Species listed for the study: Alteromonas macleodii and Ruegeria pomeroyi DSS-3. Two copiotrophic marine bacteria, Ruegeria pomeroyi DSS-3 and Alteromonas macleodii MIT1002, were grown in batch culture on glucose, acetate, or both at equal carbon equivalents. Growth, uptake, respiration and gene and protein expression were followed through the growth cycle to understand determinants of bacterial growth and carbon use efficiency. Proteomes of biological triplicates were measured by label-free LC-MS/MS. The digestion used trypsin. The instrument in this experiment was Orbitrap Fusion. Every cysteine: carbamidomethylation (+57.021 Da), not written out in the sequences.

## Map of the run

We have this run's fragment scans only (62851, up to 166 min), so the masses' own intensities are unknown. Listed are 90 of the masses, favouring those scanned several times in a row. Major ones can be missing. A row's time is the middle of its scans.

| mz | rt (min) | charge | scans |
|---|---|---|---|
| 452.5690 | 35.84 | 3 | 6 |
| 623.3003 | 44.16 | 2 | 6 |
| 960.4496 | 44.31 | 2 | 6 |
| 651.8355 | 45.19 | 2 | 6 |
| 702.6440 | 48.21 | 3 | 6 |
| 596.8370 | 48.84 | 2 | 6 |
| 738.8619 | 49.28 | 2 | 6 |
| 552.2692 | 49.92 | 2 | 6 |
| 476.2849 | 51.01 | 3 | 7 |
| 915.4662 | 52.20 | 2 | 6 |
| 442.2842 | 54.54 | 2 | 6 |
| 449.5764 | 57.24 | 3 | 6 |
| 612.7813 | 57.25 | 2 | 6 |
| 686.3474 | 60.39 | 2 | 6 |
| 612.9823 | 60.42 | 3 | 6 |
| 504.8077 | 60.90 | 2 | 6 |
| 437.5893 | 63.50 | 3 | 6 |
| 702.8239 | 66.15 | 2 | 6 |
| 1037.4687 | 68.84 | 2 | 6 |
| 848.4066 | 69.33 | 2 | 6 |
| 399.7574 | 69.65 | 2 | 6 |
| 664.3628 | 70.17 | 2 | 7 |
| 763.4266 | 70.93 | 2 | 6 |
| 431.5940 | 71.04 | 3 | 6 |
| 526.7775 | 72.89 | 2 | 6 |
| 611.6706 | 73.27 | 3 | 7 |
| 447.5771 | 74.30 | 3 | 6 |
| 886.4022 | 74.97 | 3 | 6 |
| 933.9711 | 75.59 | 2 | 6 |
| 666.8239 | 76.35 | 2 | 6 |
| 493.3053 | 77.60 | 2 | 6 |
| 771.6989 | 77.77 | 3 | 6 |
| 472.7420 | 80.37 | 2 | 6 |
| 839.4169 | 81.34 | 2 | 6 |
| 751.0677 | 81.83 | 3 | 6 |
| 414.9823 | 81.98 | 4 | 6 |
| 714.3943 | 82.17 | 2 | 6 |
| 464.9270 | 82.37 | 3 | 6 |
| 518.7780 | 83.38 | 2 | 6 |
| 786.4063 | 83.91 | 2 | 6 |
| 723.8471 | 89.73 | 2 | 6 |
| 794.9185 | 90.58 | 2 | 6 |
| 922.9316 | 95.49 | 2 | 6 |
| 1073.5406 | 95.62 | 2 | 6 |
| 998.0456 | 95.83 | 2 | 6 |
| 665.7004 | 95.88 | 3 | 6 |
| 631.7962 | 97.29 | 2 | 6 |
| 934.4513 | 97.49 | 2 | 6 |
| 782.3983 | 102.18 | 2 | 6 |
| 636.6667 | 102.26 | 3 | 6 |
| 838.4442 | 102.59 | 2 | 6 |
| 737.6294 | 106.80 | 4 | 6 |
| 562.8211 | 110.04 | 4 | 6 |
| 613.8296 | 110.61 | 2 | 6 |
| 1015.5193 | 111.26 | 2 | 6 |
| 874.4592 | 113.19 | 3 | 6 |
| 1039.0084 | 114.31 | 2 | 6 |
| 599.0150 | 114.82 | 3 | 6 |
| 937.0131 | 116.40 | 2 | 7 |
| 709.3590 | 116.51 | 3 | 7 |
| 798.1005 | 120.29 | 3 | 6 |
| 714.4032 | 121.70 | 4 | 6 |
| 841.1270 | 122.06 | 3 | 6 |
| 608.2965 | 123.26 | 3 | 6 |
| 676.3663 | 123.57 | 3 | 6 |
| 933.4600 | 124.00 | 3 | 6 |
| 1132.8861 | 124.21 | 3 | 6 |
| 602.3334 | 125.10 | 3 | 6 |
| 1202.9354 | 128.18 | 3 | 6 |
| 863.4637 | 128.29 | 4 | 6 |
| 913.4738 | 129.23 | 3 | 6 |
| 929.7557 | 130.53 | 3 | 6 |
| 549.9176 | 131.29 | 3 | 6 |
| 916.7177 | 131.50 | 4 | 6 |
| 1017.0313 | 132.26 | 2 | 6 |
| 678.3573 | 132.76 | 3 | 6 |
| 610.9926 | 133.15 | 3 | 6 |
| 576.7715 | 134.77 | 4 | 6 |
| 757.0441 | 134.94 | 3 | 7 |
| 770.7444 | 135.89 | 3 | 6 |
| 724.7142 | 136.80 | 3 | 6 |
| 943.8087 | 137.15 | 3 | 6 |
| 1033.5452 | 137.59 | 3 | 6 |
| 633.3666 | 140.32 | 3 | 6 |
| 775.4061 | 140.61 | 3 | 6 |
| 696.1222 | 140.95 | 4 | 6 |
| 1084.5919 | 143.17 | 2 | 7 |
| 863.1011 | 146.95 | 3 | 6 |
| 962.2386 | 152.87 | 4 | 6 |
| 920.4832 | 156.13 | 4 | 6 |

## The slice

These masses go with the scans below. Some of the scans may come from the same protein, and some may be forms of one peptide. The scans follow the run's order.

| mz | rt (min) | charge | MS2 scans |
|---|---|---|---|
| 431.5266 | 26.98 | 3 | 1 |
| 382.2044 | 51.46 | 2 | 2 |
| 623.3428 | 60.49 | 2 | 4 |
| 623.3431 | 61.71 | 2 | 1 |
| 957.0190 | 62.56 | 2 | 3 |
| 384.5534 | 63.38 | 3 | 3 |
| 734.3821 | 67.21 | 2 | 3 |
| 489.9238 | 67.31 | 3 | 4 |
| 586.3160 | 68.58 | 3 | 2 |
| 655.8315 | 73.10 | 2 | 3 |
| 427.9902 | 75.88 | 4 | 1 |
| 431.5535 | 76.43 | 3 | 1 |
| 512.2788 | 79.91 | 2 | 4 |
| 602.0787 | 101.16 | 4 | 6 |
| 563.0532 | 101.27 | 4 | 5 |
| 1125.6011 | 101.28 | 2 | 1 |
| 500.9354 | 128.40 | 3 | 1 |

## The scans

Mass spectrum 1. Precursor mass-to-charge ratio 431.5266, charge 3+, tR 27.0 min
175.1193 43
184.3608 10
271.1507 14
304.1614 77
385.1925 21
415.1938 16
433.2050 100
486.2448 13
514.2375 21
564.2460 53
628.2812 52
Peak annotations: 175.12 (y1+); 271.15 (b2+); 304.16 (y2+); 385.19 (b3+); 415.19 (y3-H2O+); 433.21 (y3+); 486.24 (a4+); 514.24 (b4+); 564.25 (y4+); 628.28 (b5+)
Suggested sequence: NRNENTMEER
Certainty: firm

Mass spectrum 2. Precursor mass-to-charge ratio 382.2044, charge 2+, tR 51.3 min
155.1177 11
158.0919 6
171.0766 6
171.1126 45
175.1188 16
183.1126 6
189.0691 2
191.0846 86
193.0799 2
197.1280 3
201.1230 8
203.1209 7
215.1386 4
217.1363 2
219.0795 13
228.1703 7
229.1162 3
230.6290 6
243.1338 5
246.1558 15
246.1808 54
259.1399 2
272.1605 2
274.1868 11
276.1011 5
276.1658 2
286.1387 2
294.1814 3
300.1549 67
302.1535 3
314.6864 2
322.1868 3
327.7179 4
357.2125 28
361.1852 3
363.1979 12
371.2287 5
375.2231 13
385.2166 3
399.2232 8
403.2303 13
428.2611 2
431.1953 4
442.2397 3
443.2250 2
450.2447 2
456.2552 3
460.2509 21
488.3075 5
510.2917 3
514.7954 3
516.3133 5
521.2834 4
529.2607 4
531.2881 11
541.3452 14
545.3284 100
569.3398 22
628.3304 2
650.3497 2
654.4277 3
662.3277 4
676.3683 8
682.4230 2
Peak annotations: 171.11 (int. GI); 189.07 (int. MG); 191.08 (a2+); 201.12 (int. EV-CO); 215.14 (int. IE-CO); 219.08 (b2+); 229.12 (int. EV); 243.13 (int. IE); 246.18 (y2+); 276.10 (b3+); 300.15 (int. GIE); 302.15 (int. MGI); 357.21 (y3-H2O+); 375.22 (y3+); 399.22 (int. GIEV); 431.20 (int. MGIE); 488.31 (y4+); 545.33 (y5+); 676.37 (y6+)
Suggested sequence: SMGIEVK
Certainty: firm
Looks chimeric with: VKEGDVIEVR, 3+, precursor 381.88. Ions: 175.12 (y1+); 228.17 (b2+); 274.19 (y2+); 403.23 (y3+); 516.31 (y4+); 529.26 (b5+); 628.33 (b6+)

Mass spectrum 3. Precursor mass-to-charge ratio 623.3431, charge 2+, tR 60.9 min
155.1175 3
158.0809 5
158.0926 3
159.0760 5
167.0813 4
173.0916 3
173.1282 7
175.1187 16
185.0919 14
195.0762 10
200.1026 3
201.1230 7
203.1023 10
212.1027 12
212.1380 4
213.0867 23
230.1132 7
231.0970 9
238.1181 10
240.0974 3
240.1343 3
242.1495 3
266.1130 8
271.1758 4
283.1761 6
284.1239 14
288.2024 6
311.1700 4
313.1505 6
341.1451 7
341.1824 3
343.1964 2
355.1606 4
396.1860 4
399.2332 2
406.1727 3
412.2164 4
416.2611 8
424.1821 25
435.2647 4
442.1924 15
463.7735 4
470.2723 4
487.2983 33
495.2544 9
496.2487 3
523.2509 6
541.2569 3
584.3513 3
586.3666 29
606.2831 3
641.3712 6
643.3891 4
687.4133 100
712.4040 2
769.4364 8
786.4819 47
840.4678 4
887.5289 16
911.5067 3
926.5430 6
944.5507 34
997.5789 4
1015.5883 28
Peak annotations: 158.09 (y1-NH3+); 159.08 (int. GT); 173.09 (int. TA); 173.13 (int. TV-CO); 175.12 (y1+); 200.10 (int. AQ); 201.12 (int. TV); 203.10 (a2+); 212.10 (int. TAG-H2O); 213.09 (b2-H2O+); 230.11 (int. TAG); 231.10 (b2+); 271.18 (y2-NH3+); 284.12 (b3-H2O+); 288.20 (y2+); 341.15 (b4-H2O+); 399.23 (y3-NH3+); 416.26 (y3+); 435.26 (y8-H2O++); 442.19 (b5-H2O+); 463.77 (y9-H2O++); 470.27 (y4-NH3+); 487.30 (y4+); 541.26 (b6-H2O+); 586.37 (y5+); 687.41 (y6+); 786.48 (y7+); 887.53 (y8+); 926.54 (y9-H2O+); 944.55 (y9+); 997.58 (y10-H2O+); 1015.59 (y10+)
Suggested sequence: ETAGTVTVAQIR
Certainty: firm
Looks chimeric with: QLTPEQQEAAGAGPNVVR, 3+, precursor 622.32. Ions: 242.15 (b2+); 343.20 (b3+); 584.35 (y5+); 641.37 (y6+); 712.40 (y7+); 840.47 (y9+); 911.51 (y10+)

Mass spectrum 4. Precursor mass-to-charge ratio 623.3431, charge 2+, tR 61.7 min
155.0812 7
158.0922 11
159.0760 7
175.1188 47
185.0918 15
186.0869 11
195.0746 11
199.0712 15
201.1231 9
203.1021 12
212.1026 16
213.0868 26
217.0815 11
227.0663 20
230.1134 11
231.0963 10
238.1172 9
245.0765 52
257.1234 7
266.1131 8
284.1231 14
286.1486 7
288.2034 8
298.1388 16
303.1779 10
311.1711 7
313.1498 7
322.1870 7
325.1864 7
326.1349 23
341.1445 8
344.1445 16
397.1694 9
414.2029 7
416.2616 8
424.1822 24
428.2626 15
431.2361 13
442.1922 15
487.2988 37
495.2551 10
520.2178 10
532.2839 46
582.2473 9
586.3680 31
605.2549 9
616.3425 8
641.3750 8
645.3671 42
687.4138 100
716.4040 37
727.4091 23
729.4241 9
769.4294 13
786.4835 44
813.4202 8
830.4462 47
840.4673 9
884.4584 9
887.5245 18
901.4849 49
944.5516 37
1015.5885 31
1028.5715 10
Same precursor as scan 3. The peaks in common include that scan's y3+, y4+, y5+, y6+, y7+, y8+, y9+ and y10+.
Peak annotations: 158.09 (y1-NH3+); 175.12 (y1+); 203.10 (a2+); 212.10 (int. TAG-H2O); 213.09 (b2-H2O+); 230.11 (int. TAG); 231.10 (b2+); 284.12 (b3-H2O+); 288.20 (y2+); 341.14 (b4-H2O+); 416.26 (y3+); 442.19 (b5-H2O+); 487.30 (y4+); 586.37 (y5+); 687.41 (y6+); 786.48 (y7+); 887.52 (y8+); 944.55 (y9+); 1015.59 (y10+)
Suggested sequence: ETAGTVTVAQIR
Certainty: firm
Looks chimeric with: EDVANALTQQR, 2+, precursor 622.81. Ions: 245.08 (b2+); 303.18 (y2+); 344.14 (b3+); 431.24 (y3+); 532.28 (y4+); 645.37 (y5+); 716.40 (y6+); 830.45 (y7+); 901.48 (y8+)

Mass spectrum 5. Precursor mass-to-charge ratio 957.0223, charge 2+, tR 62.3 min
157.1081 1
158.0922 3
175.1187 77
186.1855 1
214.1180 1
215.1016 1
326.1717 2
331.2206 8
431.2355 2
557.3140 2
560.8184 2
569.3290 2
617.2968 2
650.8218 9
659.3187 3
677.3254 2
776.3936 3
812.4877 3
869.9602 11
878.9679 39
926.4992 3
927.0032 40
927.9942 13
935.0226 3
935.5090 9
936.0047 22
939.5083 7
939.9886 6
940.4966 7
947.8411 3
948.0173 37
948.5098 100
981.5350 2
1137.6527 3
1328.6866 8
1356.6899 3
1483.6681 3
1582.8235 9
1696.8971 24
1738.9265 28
Peak annotations: 157.11 (y1-H2O+); 158.09 (y1-NH3+); 175.12 (y1+); 214.12 (b3+); 326.17 (int. PVE); 331.22 (y2+); 557.31 (y4+); 560.82 (y9-NH3++); 569.33 (y9++); 659.32 (b7-H2O+); 677.33 (b7+); 776.39 (b8+); 812.49 (y6+); 869.96 (b16++); 878.97 (y15++); 948.02 (parent-H2O++); 948.51 (parent-NH3++); 1137.65 (y9+); 1582.82 (b15+); 1738.93 (b16+)
Suggested sequence: VGGATYQVPVEVRPERR
Certainty: firm

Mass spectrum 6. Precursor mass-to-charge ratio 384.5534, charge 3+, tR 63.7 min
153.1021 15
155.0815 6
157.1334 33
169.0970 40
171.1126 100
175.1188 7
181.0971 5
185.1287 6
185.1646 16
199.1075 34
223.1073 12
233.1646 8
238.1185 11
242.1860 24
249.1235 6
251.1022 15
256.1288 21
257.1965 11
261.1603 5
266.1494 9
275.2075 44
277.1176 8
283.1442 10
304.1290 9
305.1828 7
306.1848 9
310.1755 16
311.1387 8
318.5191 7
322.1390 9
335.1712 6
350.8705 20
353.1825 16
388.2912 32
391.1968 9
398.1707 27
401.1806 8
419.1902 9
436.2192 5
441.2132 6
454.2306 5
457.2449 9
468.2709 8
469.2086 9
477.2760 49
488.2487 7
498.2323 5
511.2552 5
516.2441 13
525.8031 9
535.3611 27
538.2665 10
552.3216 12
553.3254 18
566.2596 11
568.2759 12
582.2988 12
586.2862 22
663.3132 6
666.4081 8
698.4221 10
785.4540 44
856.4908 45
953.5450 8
Peak annotations: 169.10 (int. PA); 171.11 (a2+); 181.10 (b2-H2O+); 199.11 (b2+); 223.11 (int. SY-CO); 233.16 (int. FL-CO); 238.12 (int. PAS-H2O); 242.19 (int. LK); 251.10 (int. SY); 256.13 (int. PAS); 257.20 (y2-H2O+); 261.16 (int. FL); 266.15 (int. PPA); 275.21 (y2+); 283.14 (int. YF-CO); 304.13 (int. ASY-H2O); 311.14 (int. YF); 318.52 (y8+++); 322.14 (int. ASY); 350.87 (y9+++); 353.18 (int. PPAS); 388.29 (y3+); 398.17 (int. SYF); 419.19 (int. PASY); 436.22 (b5-H2O+); 454.23 (b5+); 468.27 (y8-H2O++); 469.21 (int. ASYF); 477.28 (y8++); 511.26 (int. SYFL); 516.24 (int. PPASY); 525.80 (y9++); 535.36 (y4+); 552.32 (int. YFLK); 566.26 (int. PASYF); 663.31 (int. PPASYF); 698.42 (y5+); 785.45 (y6+); 856.49 (y7+); 953.55 (y8+)
Suggested sequence: TPPASYFLKK
Certainty: firm

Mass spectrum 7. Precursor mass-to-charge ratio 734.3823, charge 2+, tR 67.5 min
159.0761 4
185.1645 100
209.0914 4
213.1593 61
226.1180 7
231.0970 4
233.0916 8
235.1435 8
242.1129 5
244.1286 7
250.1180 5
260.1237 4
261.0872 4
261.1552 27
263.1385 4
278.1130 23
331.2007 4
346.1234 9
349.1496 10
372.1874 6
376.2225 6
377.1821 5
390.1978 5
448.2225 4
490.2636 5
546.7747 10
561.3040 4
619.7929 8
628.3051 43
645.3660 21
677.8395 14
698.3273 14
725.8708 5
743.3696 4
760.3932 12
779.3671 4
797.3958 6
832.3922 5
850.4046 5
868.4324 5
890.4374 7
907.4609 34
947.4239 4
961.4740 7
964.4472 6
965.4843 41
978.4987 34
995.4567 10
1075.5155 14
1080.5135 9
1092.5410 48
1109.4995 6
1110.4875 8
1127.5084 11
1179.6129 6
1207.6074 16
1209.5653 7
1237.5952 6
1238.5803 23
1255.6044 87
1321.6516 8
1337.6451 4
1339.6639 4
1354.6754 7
Peak annotations: 185.16 (a2+); 213.16 (b2+); 235.14 (int. VY-CO); 244.13 (y2-NH3+); 250.12 (int. YN-CO); 261.16 (y2+); 263.14 (int. VY); 278.11 (int. YN); 349.15 (int. YNA); 372.19 (y3-H2O+); 376.22 (b3+); 377.18 (int. VYN); 390.20 (y3+); 490.26 (b4+); 546.77 (y9++); 561.30 (b5+); 619.79 (y10-NH3++); 628.31 (y10++); 645.37 (y5+); 677.84 (y11++); 725.87 (parent-NH3++); 743.37 (y6-NH3+); 760.39 (y6+); 890.44 (y7-NH3+); 907.46 (y7+); 978.50 (y8+); 1075.52 (y9-NH3+); 1092.54 (y9+); 1179.61 (a10+); 1207.61 (b10+); 1237.60 (y10-H2O+); 1238.58 (y10-NH3+); 1255.60 (y10+); 1321.65 (b11+); 1337.65 (y11-NH3+); 1354.68 (y11+)
Suggested sequence: IVYNAFDRVENK
Certainty: firm

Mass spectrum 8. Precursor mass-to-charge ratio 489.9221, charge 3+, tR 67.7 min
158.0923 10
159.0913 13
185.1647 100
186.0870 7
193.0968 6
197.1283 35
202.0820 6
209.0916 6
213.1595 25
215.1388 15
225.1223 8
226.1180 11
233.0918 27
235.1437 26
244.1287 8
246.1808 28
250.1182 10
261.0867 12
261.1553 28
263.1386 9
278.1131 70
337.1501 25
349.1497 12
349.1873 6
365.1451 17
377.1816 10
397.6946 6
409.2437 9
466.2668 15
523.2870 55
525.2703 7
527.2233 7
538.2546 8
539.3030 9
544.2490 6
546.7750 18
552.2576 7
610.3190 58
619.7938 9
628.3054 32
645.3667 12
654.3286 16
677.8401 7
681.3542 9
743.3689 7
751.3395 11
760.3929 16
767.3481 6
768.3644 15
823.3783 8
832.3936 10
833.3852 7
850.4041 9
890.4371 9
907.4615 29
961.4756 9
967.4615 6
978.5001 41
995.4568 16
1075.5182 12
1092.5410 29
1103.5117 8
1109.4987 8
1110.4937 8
The same neutral mass as scan 7, at another charge and at about the same time. Shared peaks include that scan's y5+, y6+, y7+, y8+, y9+, y9++, y10++ and y11++.
Peak annotations: 185.16 (a2+); 213.16 (b2+); 244.13 (y2-NH3+); 261.16 (y2+); 349.15 (int. YNA); 377.18 (int. VYN); 546.78 (y9++); 619.79 (y10-NH3++); 628.31 (y10++); 645.37 (y5+); 677.84 (y11++); 743.37 (y6-NH3+); 760.39 (y6+); 890.44 (y7-NH3+); 907.46 (y7+); 978.50 (y8+); 1075.52 (y9-NH3+); 1092.54 (y9+)
Suggested sequence: IVYNAFDRVENK
Certainty: firm

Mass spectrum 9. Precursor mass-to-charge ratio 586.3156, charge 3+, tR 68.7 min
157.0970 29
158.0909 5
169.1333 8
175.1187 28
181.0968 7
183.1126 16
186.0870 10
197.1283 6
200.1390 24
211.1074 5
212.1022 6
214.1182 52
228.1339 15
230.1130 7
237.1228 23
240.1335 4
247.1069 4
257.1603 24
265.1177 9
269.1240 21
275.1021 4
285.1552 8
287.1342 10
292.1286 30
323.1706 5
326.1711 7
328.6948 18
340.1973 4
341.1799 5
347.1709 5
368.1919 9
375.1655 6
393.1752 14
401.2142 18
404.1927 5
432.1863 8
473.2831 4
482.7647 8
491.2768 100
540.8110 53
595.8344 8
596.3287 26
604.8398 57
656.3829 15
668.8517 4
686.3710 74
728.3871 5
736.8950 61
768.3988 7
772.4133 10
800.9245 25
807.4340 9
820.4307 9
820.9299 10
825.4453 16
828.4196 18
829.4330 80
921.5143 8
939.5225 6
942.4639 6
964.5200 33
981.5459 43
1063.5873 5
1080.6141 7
Against scan 5, this peptide measures about 156.11 Da lighter. The peaks in common include that scan's b3+ and y1+. Shifted by that mass, divided by the ion's charge: scan 5's y4+ to 401.21 (y3+ here), y6+ to 656.38 (y5+ here), y9+ to 981.55 (y8+ here), y9++ to 491.28 (y8++ here), y15++ to 800.92 (y14++ here).
Peak annotations: 157.10 (b2+); 158.09 (y1-NH3+); 169.13 (int. VP-CO); 175.12 (y1+); 186.09 (int. GGA); 197.13 (int. VP); 200.14 (int. QV-CO); 212.10 (int. GAT-H2O); 214.12 (b3+); 228.13 (int. QV); 230.11 (int. GAT); 237.12 (int. TY-CO); 247.11 (int. TY-H2O); 257.16 (a4+); 265.12 (int. TY); 285.16 (b4+); 287.13 (y2-NH3+); 292.13 (int. YQ); 326.17 (int. PVE); 328.69 (y5++); 368.19 (b5-H2O+); 375.17 (int. TYQ-H2O); 393.18 (int. TYQ); 401.21 (y3+); 482.76 (y8-NH3++); 491.28 (y8++); 540.81 (y9++); 595.83 (y10-H2O++); 596.33 (y10-NH3++); 604.84 (y10++); 656.38 (y5+); 686.37 (y11++); 728.39 (y12-NH3++); 736.90 (y12++); 768.40 (y6-NH3+); 772.41 (y13++); 800.92 (y14++); 820.43 (y15-H2O++); 820.93 (y15-H2O++ 13C); 829.43 (y15++); 964.52 (y8-NH3+); 981.55 (y8+); 1063.59 (y9-NH3+); 1080.61 (y9+)
Suggested sequence: VGGATYQVPVEVRPER
Certainty: firm

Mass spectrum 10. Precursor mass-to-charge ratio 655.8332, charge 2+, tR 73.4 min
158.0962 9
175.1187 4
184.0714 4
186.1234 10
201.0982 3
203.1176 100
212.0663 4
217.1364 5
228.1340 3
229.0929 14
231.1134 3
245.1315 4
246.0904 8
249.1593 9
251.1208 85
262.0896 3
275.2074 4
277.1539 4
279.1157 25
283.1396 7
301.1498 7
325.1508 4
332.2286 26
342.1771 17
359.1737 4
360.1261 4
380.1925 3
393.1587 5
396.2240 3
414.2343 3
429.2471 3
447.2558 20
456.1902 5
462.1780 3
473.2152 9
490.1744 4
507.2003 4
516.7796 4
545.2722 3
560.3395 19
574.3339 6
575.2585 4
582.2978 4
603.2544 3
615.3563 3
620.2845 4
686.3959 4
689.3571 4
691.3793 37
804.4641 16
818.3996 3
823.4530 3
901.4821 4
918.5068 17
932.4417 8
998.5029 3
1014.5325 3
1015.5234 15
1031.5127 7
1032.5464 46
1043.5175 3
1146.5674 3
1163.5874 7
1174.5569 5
Peak annotations: 186.12 (int. GK); 201.10 (int. NN-CO); 217.14 (int. LM-CO); 228.13 (int. NL); 229.09 (int. NN); 245.13 (int. LM); 246.09 (int. MN); 251.12 (a2+); 275.21 (y2+); 279.12 (b2+); 301.15 (int. DGK); 332.23 (y3+); 342.18 (int. NNL); 359.17 (int. NLM); 393.16 (b3+); 414.23 (int. IDGK); 429.25 (y4-H2O+); 447.26 (y4+); 473.22 (int. MNNL); 490.17 (b4-NH3+); 507.20 (b4+); 516.78 (y9++); 560.34 (y5+); 582.30 (y10++); 603.25 (b5-NH3+); 620.28 (b5+); 691.38 (y6+); 804.46 (y7+); 901.48 (y8-NH3+); 918.51 (y8+); 1014.53 (y9-H2O+); 1015.52 (y9-NH3+); 1032.55 (y9+); 1146.57 (y10-NH3+); 1163.59 (y10+)
Suggested sequence: FMNNLMIDGKK
Certainty: firm
Looks chimeric with: FMVNEDGTLGAR, 2+, precursor 655.31. Ions: 175.12 (y1+); 574.33 (y6+); 689.36 (y7+); 818.40 (y8+); 932.44 (y9+); 1031.51 (y10+)

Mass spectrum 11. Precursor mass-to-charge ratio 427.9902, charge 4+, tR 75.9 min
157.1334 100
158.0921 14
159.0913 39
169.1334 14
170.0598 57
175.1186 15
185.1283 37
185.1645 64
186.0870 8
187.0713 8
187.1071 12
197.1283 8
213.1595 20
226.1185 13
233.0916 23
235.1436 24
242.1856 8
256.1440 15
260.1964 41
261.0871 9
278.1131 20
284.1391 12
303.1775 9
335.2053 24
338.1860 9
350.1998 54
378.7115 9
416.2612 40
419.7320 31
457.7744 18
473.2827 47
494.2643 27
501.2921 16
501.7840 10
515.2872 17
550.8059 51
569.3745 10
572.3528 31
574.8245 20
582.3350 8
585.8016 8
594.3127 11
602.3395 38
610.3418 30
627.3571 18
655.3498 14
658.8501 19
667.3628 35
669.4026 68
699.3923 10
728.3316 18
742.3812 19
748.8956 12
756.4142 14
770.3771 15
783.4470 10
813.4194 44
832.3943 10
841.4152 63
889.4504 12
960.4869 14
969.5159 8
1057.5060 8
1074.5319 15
Against scan 7, this peptide measures about 241.18 Da heavier. The peaks in common include scan 7's b2+. Shifted by that mass, divided by the ion's charge: scan 7's y9++ to 667.36 (y11++ here), y10++ to 748.90 (y12++ here).
Peak annotations: 185.16 (a2+); 213.16 (b2+); 242.19 (y2-H2O+); 260.20 (y2+); 501.29 (y8++); 574.82 (y9++); 610.34 (y10++); 658.85 (y11-NH3++); 667.36 (y11++); 748.90 (y12++)
Suggested sequence: IVYNAFDRVENKIK
Certainty: good

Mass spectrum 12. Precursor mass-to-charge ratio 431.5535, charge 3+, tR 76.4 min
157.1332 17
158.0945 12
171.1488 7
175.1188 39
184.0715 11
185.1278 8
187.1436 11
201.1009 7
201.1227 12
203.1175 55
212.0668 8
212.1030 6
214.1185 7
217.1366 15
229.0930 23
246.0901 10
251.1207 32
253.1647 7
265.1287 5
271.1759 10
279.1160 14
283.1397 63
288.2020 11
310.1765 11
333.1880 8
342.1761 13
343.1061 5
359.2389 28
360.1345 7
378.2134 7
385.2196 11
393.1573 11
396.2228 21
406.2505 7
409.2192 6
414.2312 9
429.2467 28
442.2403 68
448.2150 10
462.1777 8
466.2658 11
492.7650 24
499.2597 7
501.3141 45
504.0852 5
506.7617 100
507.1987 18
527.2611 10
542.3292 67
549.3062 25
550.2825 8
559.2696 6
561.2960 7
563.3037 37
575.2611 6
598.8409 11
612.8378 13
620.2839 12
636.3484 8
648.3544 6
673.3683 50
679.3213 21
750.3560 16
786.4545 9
Peak annotations: 251.12 (a2+); 279.12 (b2+); 283.14 (int. D(-18.01)GK); 342.18 (int. NNL); 360.13 (int. MNN); 385.22 (y7-NH3++); 393.16 (b3+); 396.22 (int. ID(-18.01)GK); 429.25 (y4+); 442.24 (y8-NH3++); 499.26 (y9-NH3++); 507.20 (b4+); 542.33 (y5+); 620.28 (b5+); 673.37 (y6+); 786.45 (y7+)
Suggested sequence: FMNNLMID(-18.01)GKK
Certainty: tentative

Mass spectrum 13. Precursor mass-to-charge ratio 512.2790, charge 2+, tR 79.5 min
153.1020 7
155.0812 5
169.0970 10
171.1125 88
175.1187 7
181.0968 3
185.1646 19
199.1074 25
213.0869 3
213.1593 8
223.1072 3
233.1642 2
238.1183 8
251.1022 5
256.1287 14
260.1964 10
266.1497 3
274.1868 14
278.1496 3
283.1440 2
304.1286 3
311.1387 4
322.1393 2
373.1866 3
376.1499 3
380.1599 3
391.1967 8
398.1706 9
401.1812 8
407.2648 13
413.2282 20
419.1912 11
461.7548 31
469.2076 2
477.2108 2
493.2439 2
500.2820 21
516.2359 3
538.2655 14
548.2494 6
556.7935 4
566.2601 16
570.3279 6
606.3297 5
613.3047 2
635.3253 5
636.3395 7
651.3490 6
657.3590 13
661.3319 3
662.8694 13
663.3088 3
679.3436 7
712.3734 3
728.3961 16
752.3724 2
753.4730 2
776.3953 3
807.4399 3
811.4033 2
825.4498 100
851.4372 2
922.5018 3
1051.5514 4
Relative to scan 6, the neutral mass is about 128.09 Da lighter. The peaks in common include scan 6's b2+. Shifted by that mass: that scan's y3+ to 260.20 (y2+ here), y4+ to 407.26 (y3+ here), y5+ to 570.33 (y4+ here), y6+ to 657.36 (y5+ here), y7+ to 728.40 (y6+ here).
Peak annotations: 169.10 (int. PA); 171.11 (a2+); 181.10 (b2-H2O+); 199.11 (b2+); 223.11 (int. SY-CO); 238.12 (int. PAS-H2O); 251.10 (int. SY); 256.13 (int. PAS); 260.20 (y2+); 266.15 (int. PPA); 278.15 (b3-H2O+); 283.14 (int. YF-CO); 304.13 (int. ASY-H2O); 311.14 (int. YF); 322.14 (int. ASY); 380.16 (int. SYF-H2O); 398.17 (int. SYF); 407.26 (y3+); 413.23 (y7++); 419.19 (int. PASY); 461.75 (y8++); 469.21 (int. ASYF); 566.26 (int. PASYF); 570.33 (y4+); 657.36 (y5+); 663.31 (int. PPASYF); 679.34 (int. PASYFL); 728.40 (y6+); 807.44 (y7-H2O+); 825.45 (y7+); 922.50 (y8+)
Suggested sequence: TPPASYFLK
Certainty: firm

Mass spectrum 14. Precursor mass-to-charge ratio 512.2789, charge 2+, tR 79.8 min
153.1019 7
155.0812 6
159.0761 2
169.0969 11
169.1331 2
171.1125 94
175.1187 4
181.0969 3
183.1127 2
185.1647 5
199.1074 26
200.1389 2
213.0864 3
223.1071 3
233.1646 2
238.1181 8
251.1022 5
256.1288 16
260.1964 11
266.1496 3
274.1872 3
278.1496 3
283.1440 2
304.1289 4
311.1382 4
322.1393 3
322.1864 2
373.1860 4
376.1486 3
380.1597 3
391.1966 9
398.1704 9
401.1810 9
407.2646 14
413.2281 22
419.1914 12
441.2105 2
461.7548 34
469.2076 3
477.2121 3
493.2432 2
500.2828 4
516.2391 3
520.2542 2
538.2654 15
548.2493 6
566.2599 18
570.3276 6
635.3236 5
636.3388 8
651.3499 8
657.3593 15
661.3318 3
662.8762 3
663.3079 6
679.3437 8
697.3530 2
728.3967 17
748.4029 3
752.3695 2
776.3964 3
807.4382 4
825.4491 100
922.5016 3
Same precursor as scan 13 and at about the same time. Recurring here: that scan's y3+, y4+, y5+, y6+, y7+, y7++, y8+ and y8++.
Peak annotations: 159.08 (int. AS); 169.10 (int. PA); 171.11 (a2+); 181.10 (b2-H2O+); 199.11 (b2+); 223.11 (int. SY-CO); 238.12 (int. PAS-H2O); 251.10 (int. SY); 256.13 (int. PAS); 260.20 (y2+); 266.15 (int. PPA); 278.15 (b3-H2O+); 283.14 (int. YF-CO); 304.13 (int. ASY-H2O); 311.14 (int. YF); 322.14 (int. ASY); 380.16 (int. SYF-H2O); 398.17 (int. SYF); 407.26 (y3+); 413.23 (y7++); 419.19 (int. PASY); 461.75 (y8++); 469.21 (int. ASYF); 566.26 (int. PASYF); 570.33 (y4+); 657.36 (y5+); 663.31 (int. PPASYF); 679.34 (int. PASYFL); 728.40 (y6+); 807.44 (y7-H2O+); 825.45 (y7+); 922.50 (y8+)
Suggested sequence: TPPASYFLK
Certainty: firm

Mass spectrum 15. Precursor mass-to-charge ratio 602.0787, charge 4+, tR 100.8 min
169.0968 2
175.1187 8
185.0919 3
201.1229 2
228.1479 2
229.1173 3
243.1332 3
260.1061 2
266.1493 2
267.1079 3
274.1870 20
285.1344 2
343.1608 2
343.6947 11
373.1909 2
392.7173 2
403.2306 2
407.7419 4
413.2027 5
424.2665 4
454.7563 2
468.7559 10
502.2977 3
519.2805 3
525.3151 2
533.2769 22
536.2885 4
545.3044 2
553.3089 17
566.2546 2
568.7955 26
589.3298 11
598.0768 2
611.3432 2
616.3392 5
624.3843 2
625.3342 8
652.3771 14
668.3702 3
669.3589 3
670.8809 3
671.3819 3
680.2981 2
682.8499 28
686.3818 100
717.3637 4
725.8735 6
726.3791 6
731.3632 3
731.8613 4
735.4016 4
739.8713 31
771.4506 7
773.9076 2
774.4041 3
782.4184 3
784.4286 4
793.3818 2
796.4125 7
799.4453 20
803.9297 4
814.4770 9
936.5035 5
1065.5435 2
Peak annotations: 169.10 (int. AP); 175.12 (y1+); 185.09 (int. PS); 201.12 (int. VE-CO); 228.15 (b2+); 229.12 (int. VE); 267.11 (int. HE); 274.19 (y2+); 285.13 (int. FH); 343.16 (int. LDN); 343.69 (y6++); 403.23 (y3+); 407.74 (y7++); 413.20 (int. PSVE); 424.27 (b4+); 468.76 (b8++); 502.30 (y4+); 525.32 (a5+); 533.28 (b9++); 536.29 (y14+++); 553.31 (b5+); 568.80 (b10++); 589.33 (y5+); 624.38 (a6+); 625.33 (b11++); 652.38 (b6+); 669.36 (y6-NH3+); 670.88 (y12++); 671.38 (y12++ 13C); 682.85 (b12++); 686.38 (y6+); 731.36 (b13-NH3++); 731.86 (b13-NH3++ 13C); 735.40 (y13++); 739.87 (b13++); 771.45 (a7+); 782.42 (b7-NH3+); 796.41 (b14++); 799.45 (b7+); 803.93 (y14++); 814.48 (y7+); 936.50 (b8+); 1065.54 (b9+)
Suggested sequence: RAPVEVFHEALDNIKPSVEVR
Certainty: firm

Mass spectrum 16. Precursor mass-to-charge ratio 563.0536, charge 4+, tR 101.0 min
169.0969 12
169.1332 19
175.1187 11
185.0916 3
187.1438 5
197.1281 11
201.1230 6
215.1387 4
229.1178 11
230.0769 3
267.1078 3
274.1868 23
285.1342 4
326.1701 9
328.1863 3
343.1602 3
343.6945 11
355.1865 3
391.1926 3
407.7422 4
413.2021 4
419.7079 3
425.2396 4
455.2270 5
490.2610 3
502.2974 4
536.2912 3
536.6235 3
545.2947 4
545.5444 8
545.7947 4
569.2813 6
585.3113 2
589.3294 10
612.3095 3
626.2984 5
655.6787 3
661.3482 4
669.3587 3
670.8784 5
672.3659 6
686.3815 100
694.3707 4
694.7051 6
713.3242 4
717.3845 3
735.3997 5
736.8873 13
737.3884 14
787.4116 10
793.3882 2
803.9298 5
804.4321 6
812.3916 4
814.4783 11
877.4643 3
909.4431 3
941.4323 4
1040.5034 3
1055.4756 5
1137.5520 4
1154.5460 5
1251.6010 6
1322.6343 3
Relative to scan 15, this peptide measures about 156.10 Da lighter. Recurring here: scan 15's y6+, y6++, y7+, y7++, y12++, y13++, y14++ and y14+++. Moved by the same mass, divided by the ion's charge: that scan's b9+ to 909.44 (b8+ here), b9++ to 455.23 (b8++ here).
Peak annotations: 169.10 (b2+); 169.13 (int. PV-CO); 175.12 (y1+); 185.09 (int. PS); 197.13 (int. PV); 201.12 (int. VE-CO); 229.12 (int. VE); 230.08 (int. DN); 267.11 (int. HE); 274.19 (y2+); 285.13 (int. FH); 326.17 (int. PVE); 328.19 (int. VEV); 343.16 (int. LDN); 343.69 (y6++); 407.74 (y7++); 413.20 (int. PSVE); 425.24 (int. PVEV); 455.23 (b8++); 502.30 (y4+); 536.29 (y14+++); 536.62 (y14+++ 13C); 545.29 (y19++++); 545.54 (y19++++ 13C); 545.79 (y19++++ 13C2); 585.31 (y15+++); 589.33 (y5+); 661.35 (y17+++); 669.36 (y6-NH3+); 670.88 (y12++); 686.38 (y6+); 694.37 (y18+++); 694.71 (y18+++ 13C); 735.40 (y13++); 803.93 (y14++); 804.43 (y14++ 13C); 814.48 (y7+); 877.46 (y15++); 909.44 (b8+); 1322.63 (b12+)
Suggested sequence: APVEVFHEALDNIKPSVEVR
Certainty: firm

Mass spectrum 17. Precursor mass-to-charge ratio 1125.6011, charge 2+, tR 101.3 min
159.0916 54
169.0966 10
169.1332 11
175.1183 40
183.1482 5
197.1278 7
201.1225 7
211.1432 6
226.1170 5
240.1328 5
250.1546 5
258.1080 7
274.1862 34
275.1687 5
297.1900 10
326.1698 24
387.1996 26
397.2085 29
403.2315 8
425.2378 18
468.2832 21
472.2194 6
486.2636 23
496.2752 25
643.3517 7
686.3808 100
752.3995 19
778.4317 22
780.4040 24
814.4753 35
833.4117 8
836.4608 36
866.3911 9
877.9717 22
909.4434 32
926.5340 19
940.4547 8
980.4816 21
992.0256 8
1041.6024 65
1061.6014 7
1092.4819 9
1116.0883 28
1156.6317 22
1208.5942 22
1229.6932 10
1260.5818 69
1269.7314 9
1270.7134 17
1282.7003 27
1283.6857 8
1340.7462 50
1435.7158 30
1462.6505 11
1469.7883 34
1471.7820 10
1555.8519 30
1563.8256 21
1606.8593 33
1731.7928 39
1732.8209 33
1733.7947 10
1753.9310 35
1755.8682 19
Peak annotations: 169.10 (b2+); 169.13 (int. PV-CO); 175.12 (y1+); 197.13 (int. PV); 250.15 (b3-H2O+); 274.19 (y2+); 326.17 (int. PVE); 397.21 (b4+); 403.23 (y3+); 425.24 (int. PVEV); 468.28 (a5+); 496.28 (b5+); 643.35 (b6+); 686.38 (y6+); 780.40 (b7+); 814.48 (y7+); 909.44 (b8+); 980.48 (b9+); 1041.60 (y9+); 1116.09 (parent-H2O++); 1156.63 (y10+); 1208.59 (b11+); 1340.75 (y12+); 1435.72 (b13+); 1469.79 (y13+); 1563.83 (b14+); 1606.86 (y14+); 1753.93 (y15+)
Suggested sequence: APVEVFHEALDNIKPSVEVR selected as M+1
Certainty: firm

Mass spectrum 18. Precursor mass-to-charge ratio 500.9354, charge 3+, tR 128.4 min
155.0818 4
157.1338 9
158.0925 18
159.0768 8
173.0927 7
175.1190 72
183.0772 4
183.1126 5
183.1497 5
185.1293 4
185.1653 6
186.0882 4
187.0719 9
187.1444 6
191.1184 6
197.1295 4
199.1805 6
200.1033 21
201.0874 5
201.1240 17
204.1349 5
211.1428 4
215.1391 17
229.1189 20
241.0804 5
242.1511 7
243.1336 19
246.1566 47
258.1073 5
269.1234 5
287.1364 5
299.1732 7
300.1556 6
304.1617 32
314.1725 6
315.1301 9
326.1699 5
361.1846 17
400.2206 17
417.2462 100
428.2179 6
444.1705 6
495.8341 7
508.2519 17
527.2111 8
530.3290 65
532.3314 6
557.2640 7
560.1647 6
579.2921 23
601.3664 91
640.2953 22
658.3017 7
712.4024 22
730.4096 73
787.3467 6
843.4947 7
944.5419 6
Peak annotations: 157.13 (int. AL-CO); 158.09 (y1-NH3+); 159.08 (int. DA-CO); 173.09 (int. EA-CO); 175.12 (y1+); 183.08 (int. EA-H2O); 185.13 (int. AL); 187.07 (int. DA); 187.14 (int. TL-CO); 197.13 (int. TL-H2O); 200.10 (int. AQ); 201.09 (int. EA); 201.12 (a2+); 215.14 (int. TL); 229.12 (b2+); 243.13 (int. LE); 258.11 (int. QE); 287.14 (y2-NH3+); 300.16 (b3+); 304.16 (y2+); 314.17 (int. LEA); 315.13 (int. DAQ); 400.22 (y3-NH3+); 417.25 (y3+); 428.22 (b4+); 444.17 (int. DAQE); 530.33 (y4+); 601.37 (y5+); 640.30 (b6-H2O+); 658.30 (b6+); 712.40 (y6-H2O+); 730.41 (y6+); 843.49 (y7+); 944.54 (y8+)
Suggested sequence: LDAQETLEALLER
Certainty: firm

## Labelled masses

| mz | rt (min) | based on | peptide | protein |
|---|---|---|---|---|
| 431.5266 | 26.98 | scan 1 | NRNENTMEER | rpsG |
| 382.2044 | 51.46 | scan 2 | SMGIEVK | rplK |
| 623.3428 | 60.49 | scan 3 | ETAGTVTVAQIR | rplK |
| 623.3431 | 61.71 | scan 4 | ETAGTVTVAQIR | rplK |
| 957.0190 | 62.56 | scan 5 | VGGATYQVPVEVRPERR | rpsG |
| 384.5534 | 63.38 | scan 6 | TPPASYFLKK | rplK |
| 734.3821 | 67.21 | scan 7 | IVYNAFDRVENK | rpsG |
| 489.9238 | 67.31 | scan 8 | IVYNAFDRVENK | rpsG |
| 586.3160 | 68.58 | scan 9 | VGGATYQVPVEVRPER | rpsG |
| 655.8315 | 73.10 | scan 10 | FMNNLMIDGKK | rpsG |
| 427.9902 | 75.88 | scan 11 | IVYNAFDRVENKIK | rpsG |
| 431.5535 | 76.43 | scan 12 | FMNNLMID(-18.01)GKK (only a guess) | rpsG, if the peptide is right |
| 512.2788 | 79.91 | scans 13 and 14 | TPPASYFLK | rplK |
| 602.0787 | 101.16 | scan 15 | RAPVEVFHEALDNIKPSVEVR | rpsG |
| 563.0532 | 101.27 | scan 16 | APVEVFHEALDNIKPSVEVR | rpsG |
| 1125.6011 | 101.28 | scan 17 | APVEVFHEALDNIKPSVEVR selected as M+1 | rpsG |
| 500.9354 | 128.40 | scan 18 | LDAQETLEALLER | ptsN |

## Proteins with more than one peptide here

- Scans 1, 5, 7, 8, 9, 10, 11, 15, 16 and 17: 8 peptides of Small ribosomal subunit protein uS7 (rpsG, Q5LMR3). These scans cover residues 26-36, 42-76, 80-96 and 110-119 of its 156 residues. Scan 12 may belong here too.
- Scans 2, 3, 4, 6, 13 and 14: 4 peptides of Large ribosomal subunit protein uL11 (rplK, Q5LMP9). These scans cover residues 73-82, 96-107 and 135-141 of its 141 residues.